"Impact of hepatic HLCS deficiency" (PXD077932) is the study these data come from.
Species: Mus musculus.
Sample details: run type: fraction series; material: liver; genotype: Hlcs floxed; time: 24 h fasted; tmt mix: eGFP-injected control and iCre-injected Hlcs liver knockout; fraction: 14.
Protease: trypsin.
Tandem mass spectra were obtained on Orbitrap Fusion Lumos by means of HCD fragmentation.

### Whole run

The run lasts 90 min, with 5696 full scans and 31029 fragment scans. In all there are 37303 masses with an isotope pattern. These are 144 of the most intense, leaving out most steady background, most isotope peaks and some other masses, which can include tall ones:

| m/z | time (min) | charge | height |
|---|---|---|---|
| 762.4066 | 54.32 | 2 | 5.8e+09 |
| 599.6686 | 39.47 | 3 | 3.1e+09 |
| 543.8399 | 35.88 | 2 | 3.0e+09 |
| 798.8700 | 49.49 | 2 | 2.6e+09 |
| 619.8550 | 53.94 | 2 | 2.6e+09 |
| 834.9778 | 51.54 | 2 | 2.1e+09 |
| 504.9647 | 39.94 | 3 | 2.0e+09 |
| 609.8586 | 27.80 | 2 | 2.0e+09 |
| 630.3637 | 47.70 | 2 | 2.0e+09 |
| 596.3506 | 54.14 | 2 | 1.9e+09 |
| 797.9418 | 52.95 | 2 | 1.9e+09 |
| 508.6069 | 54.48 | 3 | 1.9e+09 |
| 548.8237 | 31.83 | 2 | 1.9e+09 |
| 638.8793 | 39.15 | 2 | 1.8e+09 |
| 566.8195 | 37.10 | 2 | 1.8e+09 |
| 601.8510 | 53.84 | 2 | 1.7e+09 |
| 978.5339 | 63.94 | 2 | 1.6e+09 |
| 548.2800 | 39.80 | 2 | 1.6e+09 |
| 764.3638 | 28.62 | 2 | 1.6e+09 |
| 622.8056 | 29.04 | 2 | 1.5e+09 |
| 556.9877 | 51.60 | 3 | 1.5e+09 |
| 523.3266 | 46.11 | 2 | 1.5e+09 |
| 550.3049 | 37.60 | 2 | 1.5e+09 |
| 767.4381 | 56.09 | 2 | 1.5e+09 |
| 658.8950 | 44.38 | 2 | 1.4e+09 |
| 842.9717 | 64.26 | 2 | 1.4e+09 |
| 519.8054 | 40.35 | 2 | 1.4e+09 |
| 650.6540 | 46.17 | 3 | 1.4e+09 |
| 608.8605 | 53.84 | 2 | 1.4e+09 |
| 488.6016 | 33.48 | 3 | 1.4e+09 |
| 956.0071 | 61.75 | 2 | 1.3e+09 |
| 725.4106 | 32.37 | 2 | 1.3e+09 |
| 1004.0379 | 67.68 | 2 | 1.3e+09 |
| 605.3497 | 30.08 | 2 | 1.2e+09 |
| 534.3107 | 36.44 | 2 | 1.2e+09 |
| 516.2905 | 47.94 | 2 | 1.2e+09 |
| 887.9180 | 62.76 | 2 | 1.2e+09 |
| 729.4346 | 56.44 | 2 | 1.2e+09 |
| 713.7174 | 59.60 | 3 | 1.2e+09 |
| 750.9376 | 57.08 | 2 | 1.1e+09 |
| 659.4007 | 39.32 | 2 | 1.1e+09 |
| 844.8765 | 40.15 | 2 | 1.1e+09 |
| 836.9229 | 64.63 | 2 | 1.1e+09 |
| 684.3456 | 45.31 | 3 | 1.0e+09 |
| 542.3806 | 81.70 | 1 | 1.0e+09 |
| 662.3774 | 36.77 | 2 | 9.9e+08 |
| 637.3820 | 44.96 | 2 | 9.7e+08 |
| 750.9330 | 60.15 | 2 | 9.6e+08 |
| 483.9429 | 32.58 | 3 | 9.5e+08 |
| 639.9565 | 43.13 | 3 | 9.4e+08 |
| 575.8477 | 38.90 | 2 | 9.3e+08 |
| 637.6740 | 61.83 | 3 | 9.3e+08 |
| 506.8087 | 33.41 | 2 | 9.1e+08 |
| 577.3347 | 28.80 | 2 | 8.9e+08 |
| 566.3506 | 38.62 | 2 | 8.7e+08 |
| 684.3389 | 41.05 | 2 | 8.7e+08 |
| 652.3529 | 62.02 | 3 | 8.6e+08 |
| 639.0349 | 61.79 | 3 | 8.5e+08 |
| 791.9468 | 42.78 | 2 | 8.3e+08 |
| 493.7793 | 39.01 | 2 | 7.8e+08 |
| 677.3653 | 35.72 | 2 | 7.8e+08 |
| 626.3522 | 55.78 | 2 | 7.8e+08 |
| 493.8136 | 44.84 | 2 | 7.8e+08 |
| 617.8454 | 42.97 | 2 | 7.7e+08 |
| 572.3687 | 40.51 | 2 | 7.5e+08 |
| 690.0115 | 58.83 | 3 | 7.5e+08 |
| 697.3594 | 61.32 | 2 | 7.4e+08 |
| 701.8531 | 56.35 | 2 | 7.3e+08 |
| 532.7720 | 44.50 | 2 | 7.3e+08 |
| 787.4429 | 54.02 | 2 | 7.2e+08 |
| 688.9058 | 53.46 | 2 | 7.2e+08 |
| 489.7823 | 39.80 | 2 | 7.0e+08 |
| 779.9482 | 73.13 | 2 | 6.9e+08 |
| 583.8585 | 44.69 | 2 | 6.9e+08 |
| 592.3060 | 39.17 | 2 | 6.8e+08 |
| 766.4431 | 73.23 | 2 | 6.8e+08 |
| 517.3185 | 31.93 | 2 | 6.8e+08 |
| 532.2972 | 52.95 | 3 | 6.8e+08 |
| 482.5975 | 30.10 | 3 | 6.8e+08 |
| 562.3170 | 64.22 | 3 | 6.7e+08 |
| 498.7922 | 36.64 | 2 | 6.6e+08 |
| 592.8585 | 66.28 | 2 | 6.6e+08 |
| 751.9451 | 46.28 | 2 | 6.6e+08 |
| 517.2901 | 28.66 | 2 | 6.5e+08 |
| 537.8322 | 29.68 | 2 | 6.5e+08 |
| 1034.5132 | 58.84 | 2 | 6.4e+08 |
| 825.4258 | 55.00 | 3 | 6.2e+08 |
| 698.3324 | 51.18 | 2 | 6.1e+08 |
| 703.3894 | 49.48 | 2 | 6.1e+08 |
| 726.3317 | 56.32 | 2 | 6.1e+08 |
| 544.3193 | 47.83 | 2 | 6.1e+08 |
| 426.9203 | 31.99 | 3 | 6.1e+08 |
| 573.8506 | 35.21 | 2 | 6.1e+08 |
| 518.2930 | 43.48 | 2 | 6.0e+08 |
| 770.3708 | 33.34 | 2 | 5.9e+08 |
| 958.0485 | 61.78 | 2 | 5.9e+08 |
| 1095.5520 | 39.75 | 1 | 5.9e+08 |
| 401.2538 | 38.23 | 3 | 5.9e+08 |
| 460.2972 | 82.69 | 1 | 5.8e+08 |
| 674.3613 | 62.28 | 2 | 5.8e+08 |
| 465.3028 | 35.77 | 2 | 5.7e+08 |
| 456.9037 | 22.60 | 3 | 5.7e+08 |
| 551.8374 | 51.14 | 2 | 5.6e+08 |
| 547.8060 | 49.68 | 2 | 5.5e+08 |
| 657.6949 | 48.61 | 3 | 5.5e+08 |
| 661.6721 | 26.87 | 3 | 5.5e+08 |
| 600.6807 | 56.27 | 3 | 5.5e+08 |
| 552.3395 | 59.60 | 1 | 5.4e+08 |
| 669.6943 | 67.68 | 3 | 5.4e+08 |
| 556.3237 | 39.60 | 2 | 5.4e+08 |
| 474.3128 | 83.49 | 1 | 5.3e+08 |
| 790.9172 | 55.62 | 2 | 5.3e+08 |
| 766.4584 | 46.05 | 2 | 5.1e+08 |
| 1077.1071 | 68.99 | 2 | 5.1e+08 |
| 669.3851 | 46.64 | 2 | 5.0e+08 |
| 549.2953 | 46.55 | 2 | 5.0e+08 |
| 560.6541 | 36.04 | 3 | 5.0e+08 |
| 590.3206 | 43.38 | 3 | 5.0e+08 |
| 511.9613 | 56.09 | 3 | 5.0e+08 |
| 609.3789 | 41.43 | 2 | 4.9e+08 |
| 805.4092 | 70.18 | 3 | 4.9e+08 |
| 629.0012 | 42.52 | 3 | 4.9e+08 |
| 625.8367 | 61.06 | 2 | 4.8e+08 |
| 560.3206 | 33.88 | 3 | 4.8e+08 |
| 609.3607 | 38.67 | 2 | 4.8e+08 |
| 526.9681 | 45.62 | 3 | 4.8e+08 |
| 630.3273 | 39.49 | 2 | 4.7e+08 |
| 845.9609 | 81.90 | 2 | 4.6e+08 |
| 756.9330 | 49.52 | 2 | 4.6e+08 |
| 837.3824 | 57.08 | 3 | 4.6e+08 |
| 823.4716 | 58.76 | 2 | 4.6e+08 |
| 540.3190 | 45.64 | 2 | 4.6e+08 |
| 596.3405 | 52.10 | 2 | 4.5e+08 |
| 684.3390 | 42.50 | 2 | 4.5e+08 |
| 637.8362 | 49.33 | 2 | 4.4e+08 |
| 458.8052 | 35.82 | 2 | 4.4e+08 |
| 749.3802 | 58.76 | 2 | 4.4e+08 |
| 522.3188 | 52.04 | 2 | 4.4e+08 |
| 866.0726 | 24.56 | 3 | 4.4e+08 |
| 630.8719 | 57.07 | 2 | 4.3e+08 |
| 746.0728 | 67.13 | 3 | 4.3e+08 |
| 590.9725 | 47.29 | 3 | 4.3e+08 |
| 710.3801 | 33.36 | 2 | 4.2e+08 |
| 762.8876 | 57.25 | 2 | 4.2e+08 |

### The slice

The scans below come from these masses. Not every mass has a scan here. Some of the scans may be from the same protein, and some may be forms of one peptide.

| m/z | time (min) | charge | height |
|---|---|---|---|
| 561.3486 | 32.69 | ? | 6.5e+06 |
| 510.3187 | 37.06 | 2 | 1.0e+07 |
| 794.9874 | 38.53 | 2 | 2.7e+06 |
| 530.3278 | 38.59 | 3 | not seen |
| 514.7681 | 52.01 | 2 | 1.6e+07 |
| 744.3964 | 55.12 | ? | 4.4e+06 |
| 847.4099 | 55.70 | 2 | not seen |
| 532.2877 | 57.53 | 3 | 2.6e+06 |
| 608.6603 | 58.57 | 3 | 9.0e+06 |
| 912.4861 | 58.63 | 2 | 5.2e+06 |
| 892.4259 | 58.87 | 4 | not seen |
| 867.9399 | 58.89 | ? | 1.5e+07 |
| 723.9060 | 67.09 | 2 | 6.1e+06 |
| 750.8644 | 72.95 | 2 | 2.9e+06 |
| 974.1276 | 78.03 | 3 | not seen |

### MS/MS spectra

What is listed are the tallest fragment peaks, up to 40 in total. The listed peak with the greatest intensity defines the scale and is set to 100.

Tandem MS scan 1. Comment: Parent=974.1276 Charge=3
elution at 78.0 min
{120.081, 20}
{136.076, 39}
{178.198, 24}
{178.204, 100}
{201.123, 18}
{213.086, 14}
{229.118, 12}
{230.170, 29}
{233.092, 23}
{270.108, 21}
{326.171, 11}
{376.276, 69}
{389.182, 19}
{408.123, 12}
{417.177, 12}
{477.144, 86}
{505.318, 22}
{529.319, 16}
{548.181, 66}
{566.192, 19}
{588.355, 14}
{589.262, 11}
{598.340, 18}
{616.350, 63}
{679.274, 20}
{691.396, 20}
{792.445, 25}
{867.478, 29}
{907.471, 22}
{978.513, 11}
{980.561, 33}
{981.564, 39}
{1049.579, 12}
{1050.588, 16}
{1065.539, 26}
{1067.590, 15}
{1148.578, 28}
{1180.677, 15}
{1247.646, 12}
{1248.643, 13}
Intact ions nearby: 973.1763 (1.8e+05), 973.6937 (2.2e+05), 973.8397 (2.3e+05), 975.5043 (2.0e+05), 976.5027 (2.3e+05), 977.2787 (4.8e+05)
Interpretation: no peptide assigned

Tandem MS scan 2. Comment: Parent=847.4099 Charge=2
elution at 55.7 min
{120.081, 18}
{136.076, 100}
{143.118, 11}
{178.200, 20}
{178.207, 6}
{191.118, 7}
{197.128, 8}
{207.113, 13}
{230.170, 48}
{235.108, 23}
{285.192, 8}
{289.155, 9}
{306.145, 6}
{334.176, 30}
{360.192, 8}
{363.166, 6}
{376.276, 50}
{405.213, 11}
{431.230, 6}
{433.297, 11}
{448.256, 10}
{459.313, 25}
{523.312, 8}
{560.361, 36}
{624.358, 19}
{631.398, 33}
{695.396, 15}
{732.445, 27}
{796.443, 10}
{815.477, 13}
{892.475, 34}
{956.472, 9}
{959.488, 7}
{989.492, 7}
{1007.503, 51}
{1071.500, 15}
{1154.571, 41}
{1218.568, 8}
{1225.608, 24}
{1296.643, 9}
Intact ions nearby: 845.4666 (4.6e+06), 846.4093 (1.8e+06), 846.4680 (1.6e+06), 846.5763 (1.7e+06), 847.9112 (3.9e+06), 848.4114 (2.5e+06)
Interpretation: GLYAAFDC[Carbamidomethyl]TATM[Oxidation]K[TMT6plex], 99%
Source protein: Pyruvate carboxylase, mitochondrial (Pc, Q05920)
Labelled peaks:
{120.081, 18} "imm. F"
{136.076, 100} "imm. Y"
{143.118, 11} "a(2)"
{178.200, 20} "?"
{178.207, 6} "?"
{191.118, 7} "?"
{197.128, 8} "?"
{207.113, 13} "?"
{230.170, 48} "intact tag"
{235.108, 23} "?"
{285.192, 8} "?"
{289.155, 9} "?"
{306.145, 6} "internal-YAA"
{334.176, 30} "b(3)"
{360.192, 8} "?"
{363.166, 6} "?"
{376.276, 50} "y(1)"
{405.213, 11} "b(4)"
{431.230, 6} "?"
{433.297, 11} "?"
{448.256, 10} "?"
{459.313, 25} "y(2)-CH4SO"
{523.312, 8} "y(2)"
{560.361, 36} "y(3)-CH4SO"
{624.358, 19} "y(3)"
{631.398, 33} "y(4)-CH4SO"
{695.396, 15} "y(4)"
{732.445, 27} "y(5)-CH4SO"
{796.443, 10} "y(5)"
{815.477, 13} "?"
{892.475, 34} "y(6)-CH4SO"
{956.472, 9} "y(6)"
{959.488, 7} "?"
{989.492, 7} "?"
{1007.503, 51} "y(7)-CH4SO"
{1071.500, 15} "y(7)"
{1154.571, 41} "y(8)-CH4SO"
{1218.568, 8} "y(8)"
{1225.608, 24} "y(9)-CH4SO"
{1296.643, 9} "y(10)-CH4SO"

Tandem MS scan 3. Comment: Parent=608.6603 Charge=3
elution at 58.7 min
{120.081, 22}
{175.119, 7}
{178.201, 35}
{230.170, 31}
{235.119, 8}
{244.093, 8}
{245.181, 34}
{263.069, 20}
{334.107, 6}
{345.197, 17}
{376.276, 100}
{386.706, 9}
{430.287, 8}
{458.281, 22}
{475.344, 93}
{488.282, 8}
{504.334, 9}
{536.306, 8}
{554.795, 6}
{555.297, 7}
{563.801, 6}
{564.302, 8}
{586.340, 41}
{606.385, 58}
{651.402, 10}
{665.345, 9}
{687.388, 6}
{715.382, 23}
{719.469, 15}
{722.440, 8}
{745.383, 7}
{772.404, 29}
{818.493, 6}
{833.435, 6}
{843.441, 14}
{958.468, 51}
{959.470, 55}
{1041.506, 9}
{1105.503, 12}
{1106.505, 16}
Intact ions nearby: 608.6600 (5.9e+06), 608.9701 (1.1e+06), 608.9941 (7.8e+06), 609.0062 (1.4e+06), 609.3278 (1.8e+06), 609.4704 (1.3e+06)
Interpretation: [TMT6plex]-DIQEGADM[Oxidation]LMVK[TMT6plex], 99%
Source protein: Delta-aminolevulinic acid dehydratase (Alad, P10518)
Labelled peaks:
{120.081, 22} "?"
{175.119, 7} "?"
{178.201, 35} "?"
{230.170, 31} "intact tag"
{235.119, 8} "?"
{244.093, 8} "internal-GAD"
{245.181, 34} "?"
{263.069, 20} "internal-DM[Oxidation]"
{334.107, 6} "internal-ADM[Oxidation]"
{345.197, 17} "b(1)"
{376.276, 100} "y(1)"
{386.706, 9} "?"
{430.287, 8} "a(2)"
{458.281, 22} "b(2)"
{475.344, 93} "y(2)"
{488.282, 8} "?"
{504.334, 9} "?"
{536.306, 8} "?"
{554.795, 6} "?"
{555.297, 7} "y(8)^2"
{563.801, 6} "?"
{564.302, 8} "?"
{586.340, 41} "b(3)"
{606.385, 58} "y(3)"
{651.402, 10} "?"
{665.345, 9} "?"
{687.388, 6} "a(4)"
{715.382, 23} "b(4)"
{719.469, 15} "y(4)"
{722.440, 8} "?"
{745.383, 7} "?"
{772.404, 29} "b(5)"
{818.493, 6} "?"
{833.435, 6} "?"
{843.441, 14} "b(6)"
{958.468, 51} "b(7)"
{959.470, 55} "b(7) iso1"
{1041.506, 9} "b(8)-CH4SO"
{1105.503, 12} "b(8)"
{1106.505, 16} "b(8) iso1"

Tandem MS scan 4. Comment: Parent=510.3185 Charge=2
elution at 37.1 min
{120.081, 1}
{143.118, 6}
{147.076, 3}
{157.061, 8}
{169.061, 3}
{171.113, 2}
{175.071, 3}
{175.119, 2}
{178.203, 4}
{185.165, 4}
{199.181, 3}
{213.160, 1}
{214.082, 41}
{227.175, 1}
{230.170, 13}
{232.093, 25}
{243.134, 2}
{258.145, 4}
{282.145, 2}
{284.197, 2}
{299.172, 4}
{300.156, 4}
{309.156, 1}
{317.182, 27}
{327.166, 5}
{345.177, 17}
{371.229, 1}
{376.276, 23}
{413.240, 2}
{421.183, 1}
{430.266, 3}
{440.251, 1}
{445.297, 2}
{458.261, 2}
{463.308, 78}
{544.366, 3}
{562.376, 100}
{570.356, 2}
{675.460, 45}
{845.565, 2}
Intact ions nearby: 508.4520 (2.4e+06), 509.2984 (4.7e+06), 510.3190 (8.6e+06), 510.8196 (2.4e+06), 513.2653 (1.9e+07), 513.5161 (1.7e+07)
Interpretation: SSGLIVSK[TMT6plex], 99%
Source protein: Dipeptidyl peptidase 9 (Dpp9, Q8BVG4)
Labelled peaks:
{120.081, 1} "?"
{143.118, 6} "internal-GL-CO"
{147.076, 3} "a(2)"
{157.061, 8} "b(2)-H2O"
{169.061, 3} "?"
{171.113, 2} "internal-GL"
{175.071, 3} "b(2)"
{175.119, 2} "?"
{178.203, 4} "?"
{185.165, 4} "internal-IV-CO"
{199.181, 3} "internal-LI-CO"
{213.160, 1} "internal-IV"
{214.082, 41} "b(3)-H2O"
{227.175, 1} "internal-LI"
{230.170, 13} "intact tag"
{232.093, 25} "b(3)"
{243.134, 2} "?"
{258.145, 4} "internal-SGL"
{282.145, 2} "?"
{284.197, 2} "internal-GLI"
{299.172, 4} "?"
{300.156, 4} "?"
{309.156, 1} "?"
{317.182, 27} "a(4)"
{327.166, 5} "b(4)-H2O"
{345.177, 17} "b(4)"
{371.229, 1} "internal-SGLI"
{376.276, 23} "y(1)"
{413.240, 2} "?"
{421.183, 1} "?"
{430.266, 3} "a(5)"
{440.251, 1} "b(5)-H2O"
{445.297, 2} "y(2)-H2O"
{458.261, 2} "b(5)"
{463.308, 78} "y(2)"
{544.366, 3} "y(3)-H2O"
{562.376, 100} "y(3)"
{570.356, 2} "?"
{675.460, 45} "y(4)"
{845.565, 2} "y(6)"

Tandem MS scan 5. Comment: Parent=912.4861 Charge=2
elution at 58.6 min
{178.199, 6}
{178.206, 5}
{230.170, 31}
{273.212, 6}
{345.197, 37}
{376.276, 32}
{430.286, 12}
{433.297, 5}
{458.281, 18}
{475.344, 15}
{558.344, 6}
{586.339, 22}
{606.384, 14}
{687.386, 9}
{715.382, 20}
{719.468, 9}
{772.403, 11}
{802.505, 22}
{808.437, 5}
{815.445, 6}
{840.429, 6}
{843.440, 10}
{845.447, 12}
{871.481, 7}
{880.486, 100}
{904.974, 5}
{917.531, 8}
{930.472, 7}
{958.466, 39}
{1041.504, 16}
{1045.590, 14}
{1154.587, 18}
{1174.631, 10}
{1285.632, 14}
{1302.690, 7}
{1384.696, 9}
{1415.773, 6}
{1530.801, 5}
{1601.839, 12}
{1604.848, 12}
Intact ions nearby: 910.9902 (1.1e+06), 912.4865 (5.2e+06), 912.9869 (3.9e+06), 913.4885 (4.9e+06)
Same neutral mass as scan 3, at another charge and at about the same time. Recurring here: that scan's b(4), b(5), b(6), b(7), y(1), y(2), y(3) and y(4).
Interpretation: [TMT6plex]-DIQEGADM[Oxidation]LMVK[TMT6plex], 99%
Source protein: Delta-aminolevulinic acid dehydratase (Alad, P10518)
Labelled peaks:
{178.199, 6} "?"
{178.206, 5} "?"
{230.170, 31} "intact tag"
{273.212, 6} "?"
{345.197, 37} "b(1)"
{376.276, 32} "y(1)"
{430.286, 12} "a(2)"
{433.297, 5} "?"
{458.281, 18} "b(2)"
{475.344, 15} "y(2)"
{558.344, 6} "a(3)"
{586.339, 22} "b(3)"
{606.384, 14} "y(3)"
{687.386, 9} "a(4)"
{715.382, 20} "b(4)"
{719.468, 9} "y(4)"
{772.403, 11} "b(5)"
{802.505, 22} "y(5)-CH4SO"
{808.437, 5} "?"
{815.445, 6} "a(6)"
{840.429, 6} "?"
{843.440, 10} "b(6)"
{845.447, 12} "?"
{871.481, 7} "?"
{880.486, 100} "parent-CH4SO^2"
{904.974, 5} "?"
{917.531, 8} "y(6)-CH4SO"
{930.472, 7} "a(7)"
{958.466, 39} "b(7)"
{1041.504, 16} "b(8)-CH4SO"
{1045.590, 14} "y(8)-CH4SO"
{1154.587, 18} "b(9)-CH4SO"
{1174.631, 10} "y(9)-CH4SO"
{1285.632, 14} "b(10)-CH4SO"
{1302.690, 7} "y(10)-CH4SO"
{1384.696, 9} "b(11)-CH4SO"
{1415.773, 6} "y(11)-CH4SO"
{1530.801, 5} "?"
{1601.839, 12} "?"
{1604.848, 12} "?"

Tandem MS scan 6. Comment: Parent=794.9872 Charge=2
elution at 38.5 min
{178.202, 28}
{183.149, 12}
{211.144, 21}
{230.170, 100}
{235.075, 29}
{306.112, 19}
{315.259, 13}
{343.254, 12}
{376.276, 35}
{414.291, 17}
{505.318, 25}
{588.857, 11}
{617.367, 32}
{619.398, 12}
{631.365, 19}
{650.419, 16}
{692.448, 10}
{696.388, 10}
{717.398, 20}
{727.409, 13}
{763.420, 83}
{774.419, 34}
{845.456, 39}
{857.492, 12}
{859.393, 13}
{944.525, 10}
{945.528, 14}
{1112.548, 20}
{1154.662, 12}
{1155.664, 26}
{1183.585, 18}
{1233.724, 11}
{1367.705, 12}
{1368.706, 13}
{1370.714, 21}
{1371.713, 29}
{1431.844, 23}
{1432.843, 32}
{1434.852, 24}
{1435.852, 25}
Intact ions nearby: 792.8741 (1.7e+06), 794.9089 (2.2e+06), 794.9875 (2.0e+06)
Interpretation: [TMT6plex]-KIEQELTAAK[TMT6plex], 40% / K[TMT6plex]IEQELTAAK[TMT6plex], 30%
Same sequence; the site is what is uncertain.
Source protein: Charged multivesicular body protein 4b (Chmp4b, Q9D8B3), if the peptide is right
Labelled peaks (first sequence):
{178.202, 28} "?"
{183.149, 12} "?"
{211.144, 21} "?"
{230.170, 100} "intact tag"
{235.075, 29} "?"
{306.112, 19} "?"
{315.259, 13} "?"
{343.254, 12} "?"
{376.276, 35} "y(1)"
{414.291, 17} "?"
{505.318, 25} "?"
{588.857, 11} "?"
{617.367, 32} "?"
{619.398, 12} "y(4)"
{631.365, 19} "?"
{650.419, 16} "?"
{692.448, 10} "?"
{696.388, 10} "?"
{717.398, 20} "?"
{727.409, 13} "?"
{763.420, 83} "?"
{774.419, 34} "?"
{845.456, 39} "?"
{857.492, 12} "b(5)"
{859.393, 13} "?"
{944.525, 10} "?"
{945.528, 14} "?"
{1112.548, 20} "?"
{1154.662, 12} "?"
{1155.664, 26} "?"
{1183.585, 18} "?"
{1233.724, 11} "?"
{1367.705, 12} "?"
{1368.706, 13} "?"
{1370.714, 21} "?"
{1371.713, 29} "?"
{1431.844, 23} "?"
{1432.843, 32} "?"
{1434.852, 24} "?"
{1435.852, 25} "?"

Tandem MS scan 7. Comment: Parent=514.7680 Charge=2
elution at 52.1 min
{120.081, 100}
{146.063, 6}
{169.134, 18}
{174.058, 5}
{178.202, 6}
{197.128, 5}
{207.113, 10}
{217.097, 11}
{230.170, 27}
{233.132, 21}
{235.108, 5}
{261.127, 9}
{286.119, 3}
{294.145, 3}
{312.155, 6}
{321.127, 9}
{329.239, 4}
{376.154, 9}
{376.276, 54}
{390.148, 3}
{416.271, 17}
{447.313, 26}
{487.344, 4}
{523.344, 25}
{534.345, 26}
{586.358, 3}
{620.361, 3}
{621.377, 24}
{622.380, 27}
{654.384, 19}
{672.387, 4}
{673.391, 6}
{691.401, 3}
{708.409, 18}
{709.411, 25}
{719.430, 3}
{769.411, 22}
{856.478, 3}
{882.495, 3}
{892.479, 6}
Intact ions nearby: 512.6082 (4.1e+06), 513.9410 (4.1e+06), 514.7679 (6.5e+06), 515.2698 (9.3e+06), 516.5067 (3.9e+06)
Interpretation: [Acetyl]-MFSSSAK[TMT6plex], 99%
Source protein: Small ribosomal subunit protein eS7 (Rps7, P62082)
Labelled peaks:
{120.081, 100} "imm. F"
{146.063, 6} "a(1)"
{169.134, 18} "?"
{174.058, 5} "b(1)"
{178.202, 6} "?"
{197.128, 5} "?"
{207.113, 10} "internal-FS-CO"
{217.097, 11} "internal-FS-H2O"
{230.170, 27} "intact tag"
{233.132, 21} "?"
{235.108, 5} "internal-FS"
{261.127, 9} "?"
{286.119, 3} "?"
{294.145, 3} "?"
{312.155, 6} "?"
{321.127, 9} "b(2)"
{329.239, 4} "?"
{376.154, 9} "?"
{376.276, 54} "y(1)"
{390.148, 3} "b(3)-H2O"
{416.271, 17} "?"
{447.313, 26} "y(2)"
{487.344, 4} "?"
{523.344, 25} "?"
{534.345, 26} "y(3)"
{586.358, 3} "?"
{620.361, 3} "?"
{621.377, 24} "y(4)"
{622.380, 27} "?"
{654.384, 19} "?"
{672.387, 4} "?"
{673.391, 6} "?"
{691.401, 3} "?"
{708.409, 18} "y(5)"
{709.411, 25} "?"
{719.430, 3} "?"
{769.411, 22} "?"
{856.478, 3} "?"
{882.495, 3} "?"
{892.479, 6} "?"

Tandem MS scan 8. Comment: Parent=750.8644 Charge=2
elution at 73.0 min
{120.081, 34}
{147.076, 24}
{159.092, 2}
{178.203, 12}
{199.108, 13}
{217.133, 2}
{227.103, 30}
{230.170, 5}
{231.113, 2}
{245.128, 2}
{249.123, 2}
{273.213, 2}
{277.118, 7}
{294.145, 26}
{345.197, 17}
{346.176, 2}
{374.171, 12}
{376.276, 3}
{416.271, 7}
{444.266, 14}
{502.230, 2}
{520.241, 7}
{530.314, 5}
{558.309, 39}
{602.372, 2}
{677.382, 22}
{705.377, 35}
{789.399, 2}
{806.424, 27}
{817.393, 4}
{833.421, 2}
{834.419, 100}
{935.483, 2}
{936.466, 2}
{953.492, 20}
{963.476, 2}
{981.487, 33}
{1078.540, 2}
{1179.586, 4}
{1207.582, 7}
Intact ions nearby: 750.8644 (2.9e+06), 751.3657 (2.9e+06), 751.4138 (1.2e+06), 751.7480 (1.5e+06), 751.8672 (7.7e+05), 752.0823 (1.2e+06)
Interpretation: [TMT6plex]-DVNFEFPEFQ, 99%
Source protein: Small ribosomal subunit protein eS7 (Rps7, P62082)
Labelled peaks:
{120.081, 34} "imm. F"
{147.076, 24} "y(1)"
{159.092, 2} "?"
{178.203, 12} "?"
{199.108, 13} "internal-PE-CO"
{217.133, 2} "internal-FP-CO"
{227.103, 30} "internal-PE"
{230.170, 5} "intact tag"
{231.113, 2} "?"
{245.128, 2} "internal-FP"
{249.123, 2} "?"
{273.213, 2} "?"
{277.118, 7} "y(2)-NH3"
{294.145, 26} "y(2)"
{345.197, 17} "b(1)"
{346.176, 2} "?"
{374.171, 12} "internal-EFP"
{376.276, 3} "?"
{416.271, 7} "a(2)"
{444.266, 14} "b(2)"
{502.230, 2} "y(4)-H2O"
{520.241, 7} "y(4)"
{530.314, 5} "a(3)"
{558.309, 39} "b(3)"
{602.372, 2} "?"
{677.382, 22} "a(4)"
{705.377, 35} "b(4)"
{789.399, 2} "?"
{806.424, 27} "a(5)"
{817.393, 4} "b(5)-NH3"
{833.421, 2} "?"
{834.419, 100} "b(5)"
{935.483, 2} "?"
{936.466, 2} "?"
{953.492, 20} "a(6)"
{963.476, 2} "b(6)-H2O"
{981.487, 33} "b(6)"
{1078.540, 2} "b(7)"
{1179.586, 4} "a(8)"
{1207.582, 7} "b(8)"

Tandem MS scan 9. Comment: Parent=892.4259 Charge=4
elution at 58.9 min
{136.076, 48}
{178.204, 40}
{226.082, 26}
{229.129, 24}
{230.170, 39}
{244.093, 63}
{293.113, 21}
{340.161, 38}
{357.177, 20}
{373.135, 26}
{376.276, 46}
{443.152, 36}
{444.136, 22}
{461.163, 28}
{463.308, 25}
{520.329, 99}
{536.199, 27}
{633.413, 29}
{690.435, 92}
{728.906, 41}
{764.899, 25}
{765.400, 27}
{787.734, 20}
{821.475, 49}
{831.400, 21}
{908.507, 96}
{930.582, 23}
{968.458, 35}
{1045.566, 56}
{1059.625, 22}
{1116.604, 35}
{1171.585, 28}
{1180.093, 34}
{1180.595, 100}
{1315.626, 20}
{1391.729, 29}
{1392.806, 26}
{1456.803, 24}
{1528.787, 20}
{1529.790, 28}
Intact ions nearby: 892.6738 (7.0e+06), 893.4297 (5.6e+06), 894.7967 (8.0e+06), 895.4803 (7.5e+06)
Interpretation: SGNSDVYENEIPGGQYTNLHFQAHSMGLGSK[TMT6plex], 90%
Source protein: Pyruvate carboxylase, mitochondrial (Pc, Q05920)
Labelled peaks:
{136.076, 48} "imm. Y"
{178.204, 40} "?"
{226.082, 26} "internal-EN-H2O"
{229.129, 24} "?"
{230.170, 39} "intact tag"
{244.093, 63} "internal-EN"
{293.113, 21} "internal-YE"
{340.161, 38} "internal-PGGQ"
{357.177, 20} "internal-NEI"
{373.135, 26} "internal-ENE"
{376.276, 46} "y(1)"
{443.152, 36} "b(5)-H2O"
{444.136, 22} "b(5)-NH3"
{461.163, 28} "b(5)"
{463.308, 25} "y(2)"
{520.329, 99} "y(3)"
{536.199, 27} "internal-YENE"
{633.413, 29} "y(4)"
{690.435, 92} "y(5)"
{728.906, 41} "?"
{764.899, 25} "y(12)^2"
{765.400, 27} "y(12)^2 iso1"
{787.734, 20} "?"
{821.475, 49} "y(6)"
{831.400, 21} "?"
{908.507, 96} "y(7)"
{930.582, 23} "?"
{968.458, 35} "?"
{1045.566, 56} "y(8)"
{1059.625, 22} "?"
{1116.604, 35} "y(9)"
{1171.585, 28} "y(20)-NH3^2"
{1180.093, 34} "y(20)^2"
{1180.595, 100} "?"
{1315.626, 20} "?"
{1391.729, 29} "y(11)"
{1392.806, 26} "?"
{1456.803, 24} "?"
{1528.787, 20} "y(12)"
{1529.790, 28} "y(12) iso1"

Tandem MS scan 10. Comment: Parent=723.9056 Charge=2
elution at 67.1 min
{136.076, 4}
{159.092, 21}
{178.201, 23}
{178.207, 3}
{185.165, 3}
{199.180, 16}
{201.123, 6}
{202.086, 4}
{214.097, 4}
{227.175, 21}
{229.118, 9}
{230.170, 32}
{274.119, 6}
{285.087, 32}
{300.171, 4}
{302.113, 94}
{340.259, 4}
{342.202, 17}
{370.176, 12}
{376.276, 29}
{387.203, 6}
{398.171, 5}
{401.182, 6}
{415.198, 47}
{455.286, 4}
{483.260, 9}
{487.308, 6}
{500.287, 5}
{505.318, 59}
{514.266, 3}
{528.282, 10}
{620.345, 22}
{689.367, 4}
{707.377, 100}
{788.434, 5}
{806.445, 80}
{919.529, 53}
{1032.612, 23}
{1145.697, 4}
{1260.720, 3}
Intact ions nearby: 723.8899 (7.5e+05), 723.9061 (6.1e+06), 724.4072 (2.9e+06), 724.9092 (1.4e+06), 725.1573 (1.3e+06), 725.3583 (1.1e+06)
Interpretation: WDILLVSDEK[TMT6plex], 99%
Source protein: Gasdermin-D (Gsdmd, Q9D8T2)
Labelled peaks:
{136.076, 4} "?"
{159.092, 21} "imm. W"
{178.201, 23} "?"
{178.207, 3} "?"
{185.165, 3} "?"
{199.180, 16} "internal-IL-CO"
{201.123, 6} "internal-DI-CO"
{202.086, 4} "?"
{214.097, 4} "?"
{227.175, 21} "internal-IL"
{229.118, 9} "internal-DI"
{230.170, 32} "intact tag"
{274.119, 6} "a(2)"
{285.087, 32} "?"
{300.171, 4} "?"
{302.113, 94} "b(2)"
{340.259, 4} "internal-ILL"
{342.202, 17} "internal-DIL"
{370.176, 12} "?"
{376.276, 29} "y(1)"
{387.203, 6} "a(3)"
{398.171, 5} "?"
{401.182, 6} "?"
{415.198, 47} "b(3)"
{455.286, 4} "internal-DILL"
{483.260, 9} "?"
{487.308, 6} "y(2)-H2O"
{500.287, 5} "a(4)"
{505.318, 59} "y(2)"
{514.266, 3} "?"
{528.282, 10} "b(4)"
{620.345, 22} "y(3)"
{689.367, 4} "y(4)-H2O"
{707.377, 100} "y(4)"
{788.434, 5} "y(5)-H2O"
{806.445, 80} "y(5)"
{919.529, 53} "y(6)"
{1032.612, 23} "y(7)"
{1145.697, 4} "y(8)"
{1260.720, 3} "y(9)"

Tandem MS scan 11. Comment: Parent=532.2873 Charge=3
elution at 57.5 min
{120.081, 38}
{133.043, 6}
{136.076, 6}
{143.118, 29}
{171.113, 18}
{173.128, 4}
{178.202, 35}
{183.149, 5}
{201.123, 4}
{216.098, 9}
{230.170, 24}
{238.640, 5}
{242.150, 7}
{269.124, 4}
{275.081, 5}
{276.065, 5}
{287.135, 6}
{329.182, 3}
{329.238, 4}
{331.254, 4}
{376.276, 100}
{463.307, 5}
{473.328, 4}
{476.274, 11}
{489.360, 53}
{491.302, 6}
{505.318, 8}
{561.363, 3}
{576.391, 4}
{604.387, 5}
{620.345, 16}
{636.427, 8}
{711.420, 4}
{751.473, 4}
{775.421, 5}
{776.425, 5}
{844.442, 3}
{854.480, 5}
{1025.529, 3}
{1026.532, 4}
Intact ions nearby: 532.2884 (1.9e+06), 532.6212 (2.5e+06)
Interpretation: AVASQLDC[Carbamidomethyl]NFLK[TMT6plex], 99%
Source protein: 26S proteasome regulatory subunit 10B (Psmc6, P62334)
Labelled peaks:
{120.081, 38} "imm. F"
{133.043, 6} "imm. C(cam)"
{136.076, 6} "?"
{143.118, 29} "a(2)"
{171.113, 18} "b(2)"
{173.128, 4} "?"
{178.202, 35} "?"
{183.149, 5} "?"
{201.123, 4} "?"
{216.098, 9} "internal-SQ"
{230.170, 24} "intact tag"
{238.640, 5} "?"
{242.150, 7} "b(3)"
{269.124, 4} "internal-ASQ-H2O"
{275.081, 5} "internal-C[Carbamidomethyl]N"
{276.065, 5} "internal-DC[Carbamidomethyl]"
{287.135, 6} "internal-ASQ"
{329.182, 3} "b(4)"
{329.238, 4} "?"
{331.254, 4} "?"
{376.276, 100} "y(1)"
{463.307, 5} "?"
{473.328, 4} "?"
{476.274, 11} "?"
{489.360, 53} "y(2)"
{491.302, 6} "?"
{505.318, 8} "?"
{561.363, 3} "?"
{576.391, 4} "?"
{604.387, 5} "?"
{620.345, 16} "?"
{636.427, 8} "y(3)"
{711.420, 4} "?"
{751.473, 4} "?"
{775.421, 5} "?"
{776.425, 5} "?"
{844.442, 3} "?"
{854.480, 5} "?"
{1025.529, 3} "y(6)"
{1026.532, 4} "y(6) iso1"

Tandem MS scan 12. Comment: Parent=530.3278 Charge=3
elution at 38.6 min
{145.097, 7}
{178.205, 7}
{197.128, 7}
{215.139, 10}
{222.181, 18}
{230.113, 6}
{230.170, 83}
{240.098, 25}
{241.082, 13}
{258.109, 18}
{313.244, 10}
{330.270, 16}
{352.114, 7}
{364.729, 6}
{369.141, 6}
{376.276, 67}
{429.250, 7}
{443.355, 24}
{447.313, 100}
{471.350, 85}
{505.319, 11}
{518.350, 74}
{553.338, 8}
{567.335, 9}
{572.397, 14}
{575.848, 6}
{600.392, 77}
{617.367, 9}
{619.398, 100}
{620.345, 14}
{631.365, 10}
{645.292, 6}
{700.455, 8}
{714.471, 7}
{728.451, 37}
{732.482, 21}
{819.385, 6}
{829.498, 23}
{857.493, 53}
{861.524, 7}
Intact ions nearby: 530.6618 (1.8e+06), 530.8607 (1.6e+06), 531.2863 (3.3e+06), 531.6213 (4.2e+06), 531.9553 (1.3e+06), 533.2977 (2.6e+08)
Interpretation: K[TMT6plex]IEQELTAAK[TMT6plex], 98%
Source protein: Charged multivesicular body protein 4b (Chmp4b, Q9D8B3)
Labelled peaks:
{145.097, 7} "?"
{178.205, 7} "?"
{197.128, 7} "internal-LT-H2O"
{215.139, 10} "internal-LT"
{222.181, 18} "?"
{230.113, 6} "internal-EQ-CO"
{230.170, 83} "intact tag"
{240.098, 25} "internal-EQ-H2O"
{241.082, 13} "?"
{258.109, 18} "internal-EQ"
{313.244, 10} "?"
{330.270, 16} "a(1)"
{352.114, 7} "?"
{364.729, 6} "b(4)^2"
{369.141, 6} "?"
{376.276, 67} "y(1)"
{429.250, 7} "b(5)^2"
{443.355, 24} "a(2)"
{447.313, 100} "y(2)"
{471.350, 85} "b(2)"
{505.319, 11} "?"
{518.350, 74} "y(3)"
{553.338, 8} "?"
{567.335, 9} "?"
{572.397, 14} "a(3)"
{575.848, 6} "?"
{600.392, 77} "b(3)"
{617.367, 9} "?"
{619.398, 100} "y(4)"
{620.345, 14} "?"
{631.365, 10} "?"
{645.292, 6} "?"
{700.455, 8} "a(4)"
{714.471, 7} "y(5)-H2O"
{728.451, 37} "b(4)"
{732.482, 21} "y(5)"
{819.385, 6} "?"
{829.498, 23} "a(5)"
{857.493, 53} "b(5)"
{861.524, 7} "y(6)"

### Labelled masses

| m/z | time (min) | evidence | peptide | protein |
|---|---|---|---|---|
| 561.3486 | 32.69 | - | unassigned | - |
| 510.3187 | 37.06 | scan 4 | SSGLIVSK[TMT6plex] | Dpp9 |
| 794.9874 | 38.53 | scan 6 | [TMT6plex]-KIEQELTAAK[TMT6plex] (only a guess) | Chmp4b, if the peptide is right |
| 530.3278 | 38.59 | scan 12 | K[TMT6plex]IEQELTAAK[TMT6plex] | Chmp4b |
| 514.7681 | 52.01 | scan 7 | [Acetyl]-MFSSSAK[TMT6plex] | Rps7 |
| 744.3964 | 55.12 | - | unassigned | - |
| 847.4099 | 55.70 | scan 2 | GLYAAFDC[Carbamidomethyl]TATM[Oxidation]K[TMT6plex] | Pc |
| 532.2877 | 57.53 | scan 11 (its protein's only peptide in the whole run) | AVASQLDC[Carbamidomethyl]NFLK[TMT6plex] | Psmc6 (rests on one peptide) |
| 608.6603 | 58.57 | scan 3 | [TMT6plex]-DIQEGADM[Oxidation]LMVK[TMT6plex] | Alad |
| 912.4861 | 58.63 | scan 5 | [TMT6plex]-DIQEGADM[Oxidation]LMVK[TMT6plex] | Alad |
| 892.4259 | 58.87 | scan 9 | SGNSDVYENEIPGGQYTNLHFQAHSMGLGSK[TMT6plex] | Pc |
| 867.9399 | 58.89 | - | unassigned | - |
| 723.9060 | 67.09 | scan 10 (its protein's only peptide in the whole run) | WDILLVSDEK[TMT6plex] | Gsdmd (rests on one peptide) |
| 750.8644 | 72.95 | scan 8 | [TMT6plex]-DVNFEFPEFQ | Rps7 |
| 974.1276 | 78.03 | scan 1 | unassigned | - |

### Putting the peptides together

- Scans 2 and 9: 2 peptides of Pyruvate carboxylase, mitochondrial (Pc, Q05920). These scans cover residues 843-886 of its 1178 residues.
- Scans 7 and 8: 2 peptides of Small ribosomal subunit protein eS7 (Rps7, P62082). These scans cover residues 1-7 and 184-193 of its 194 residues.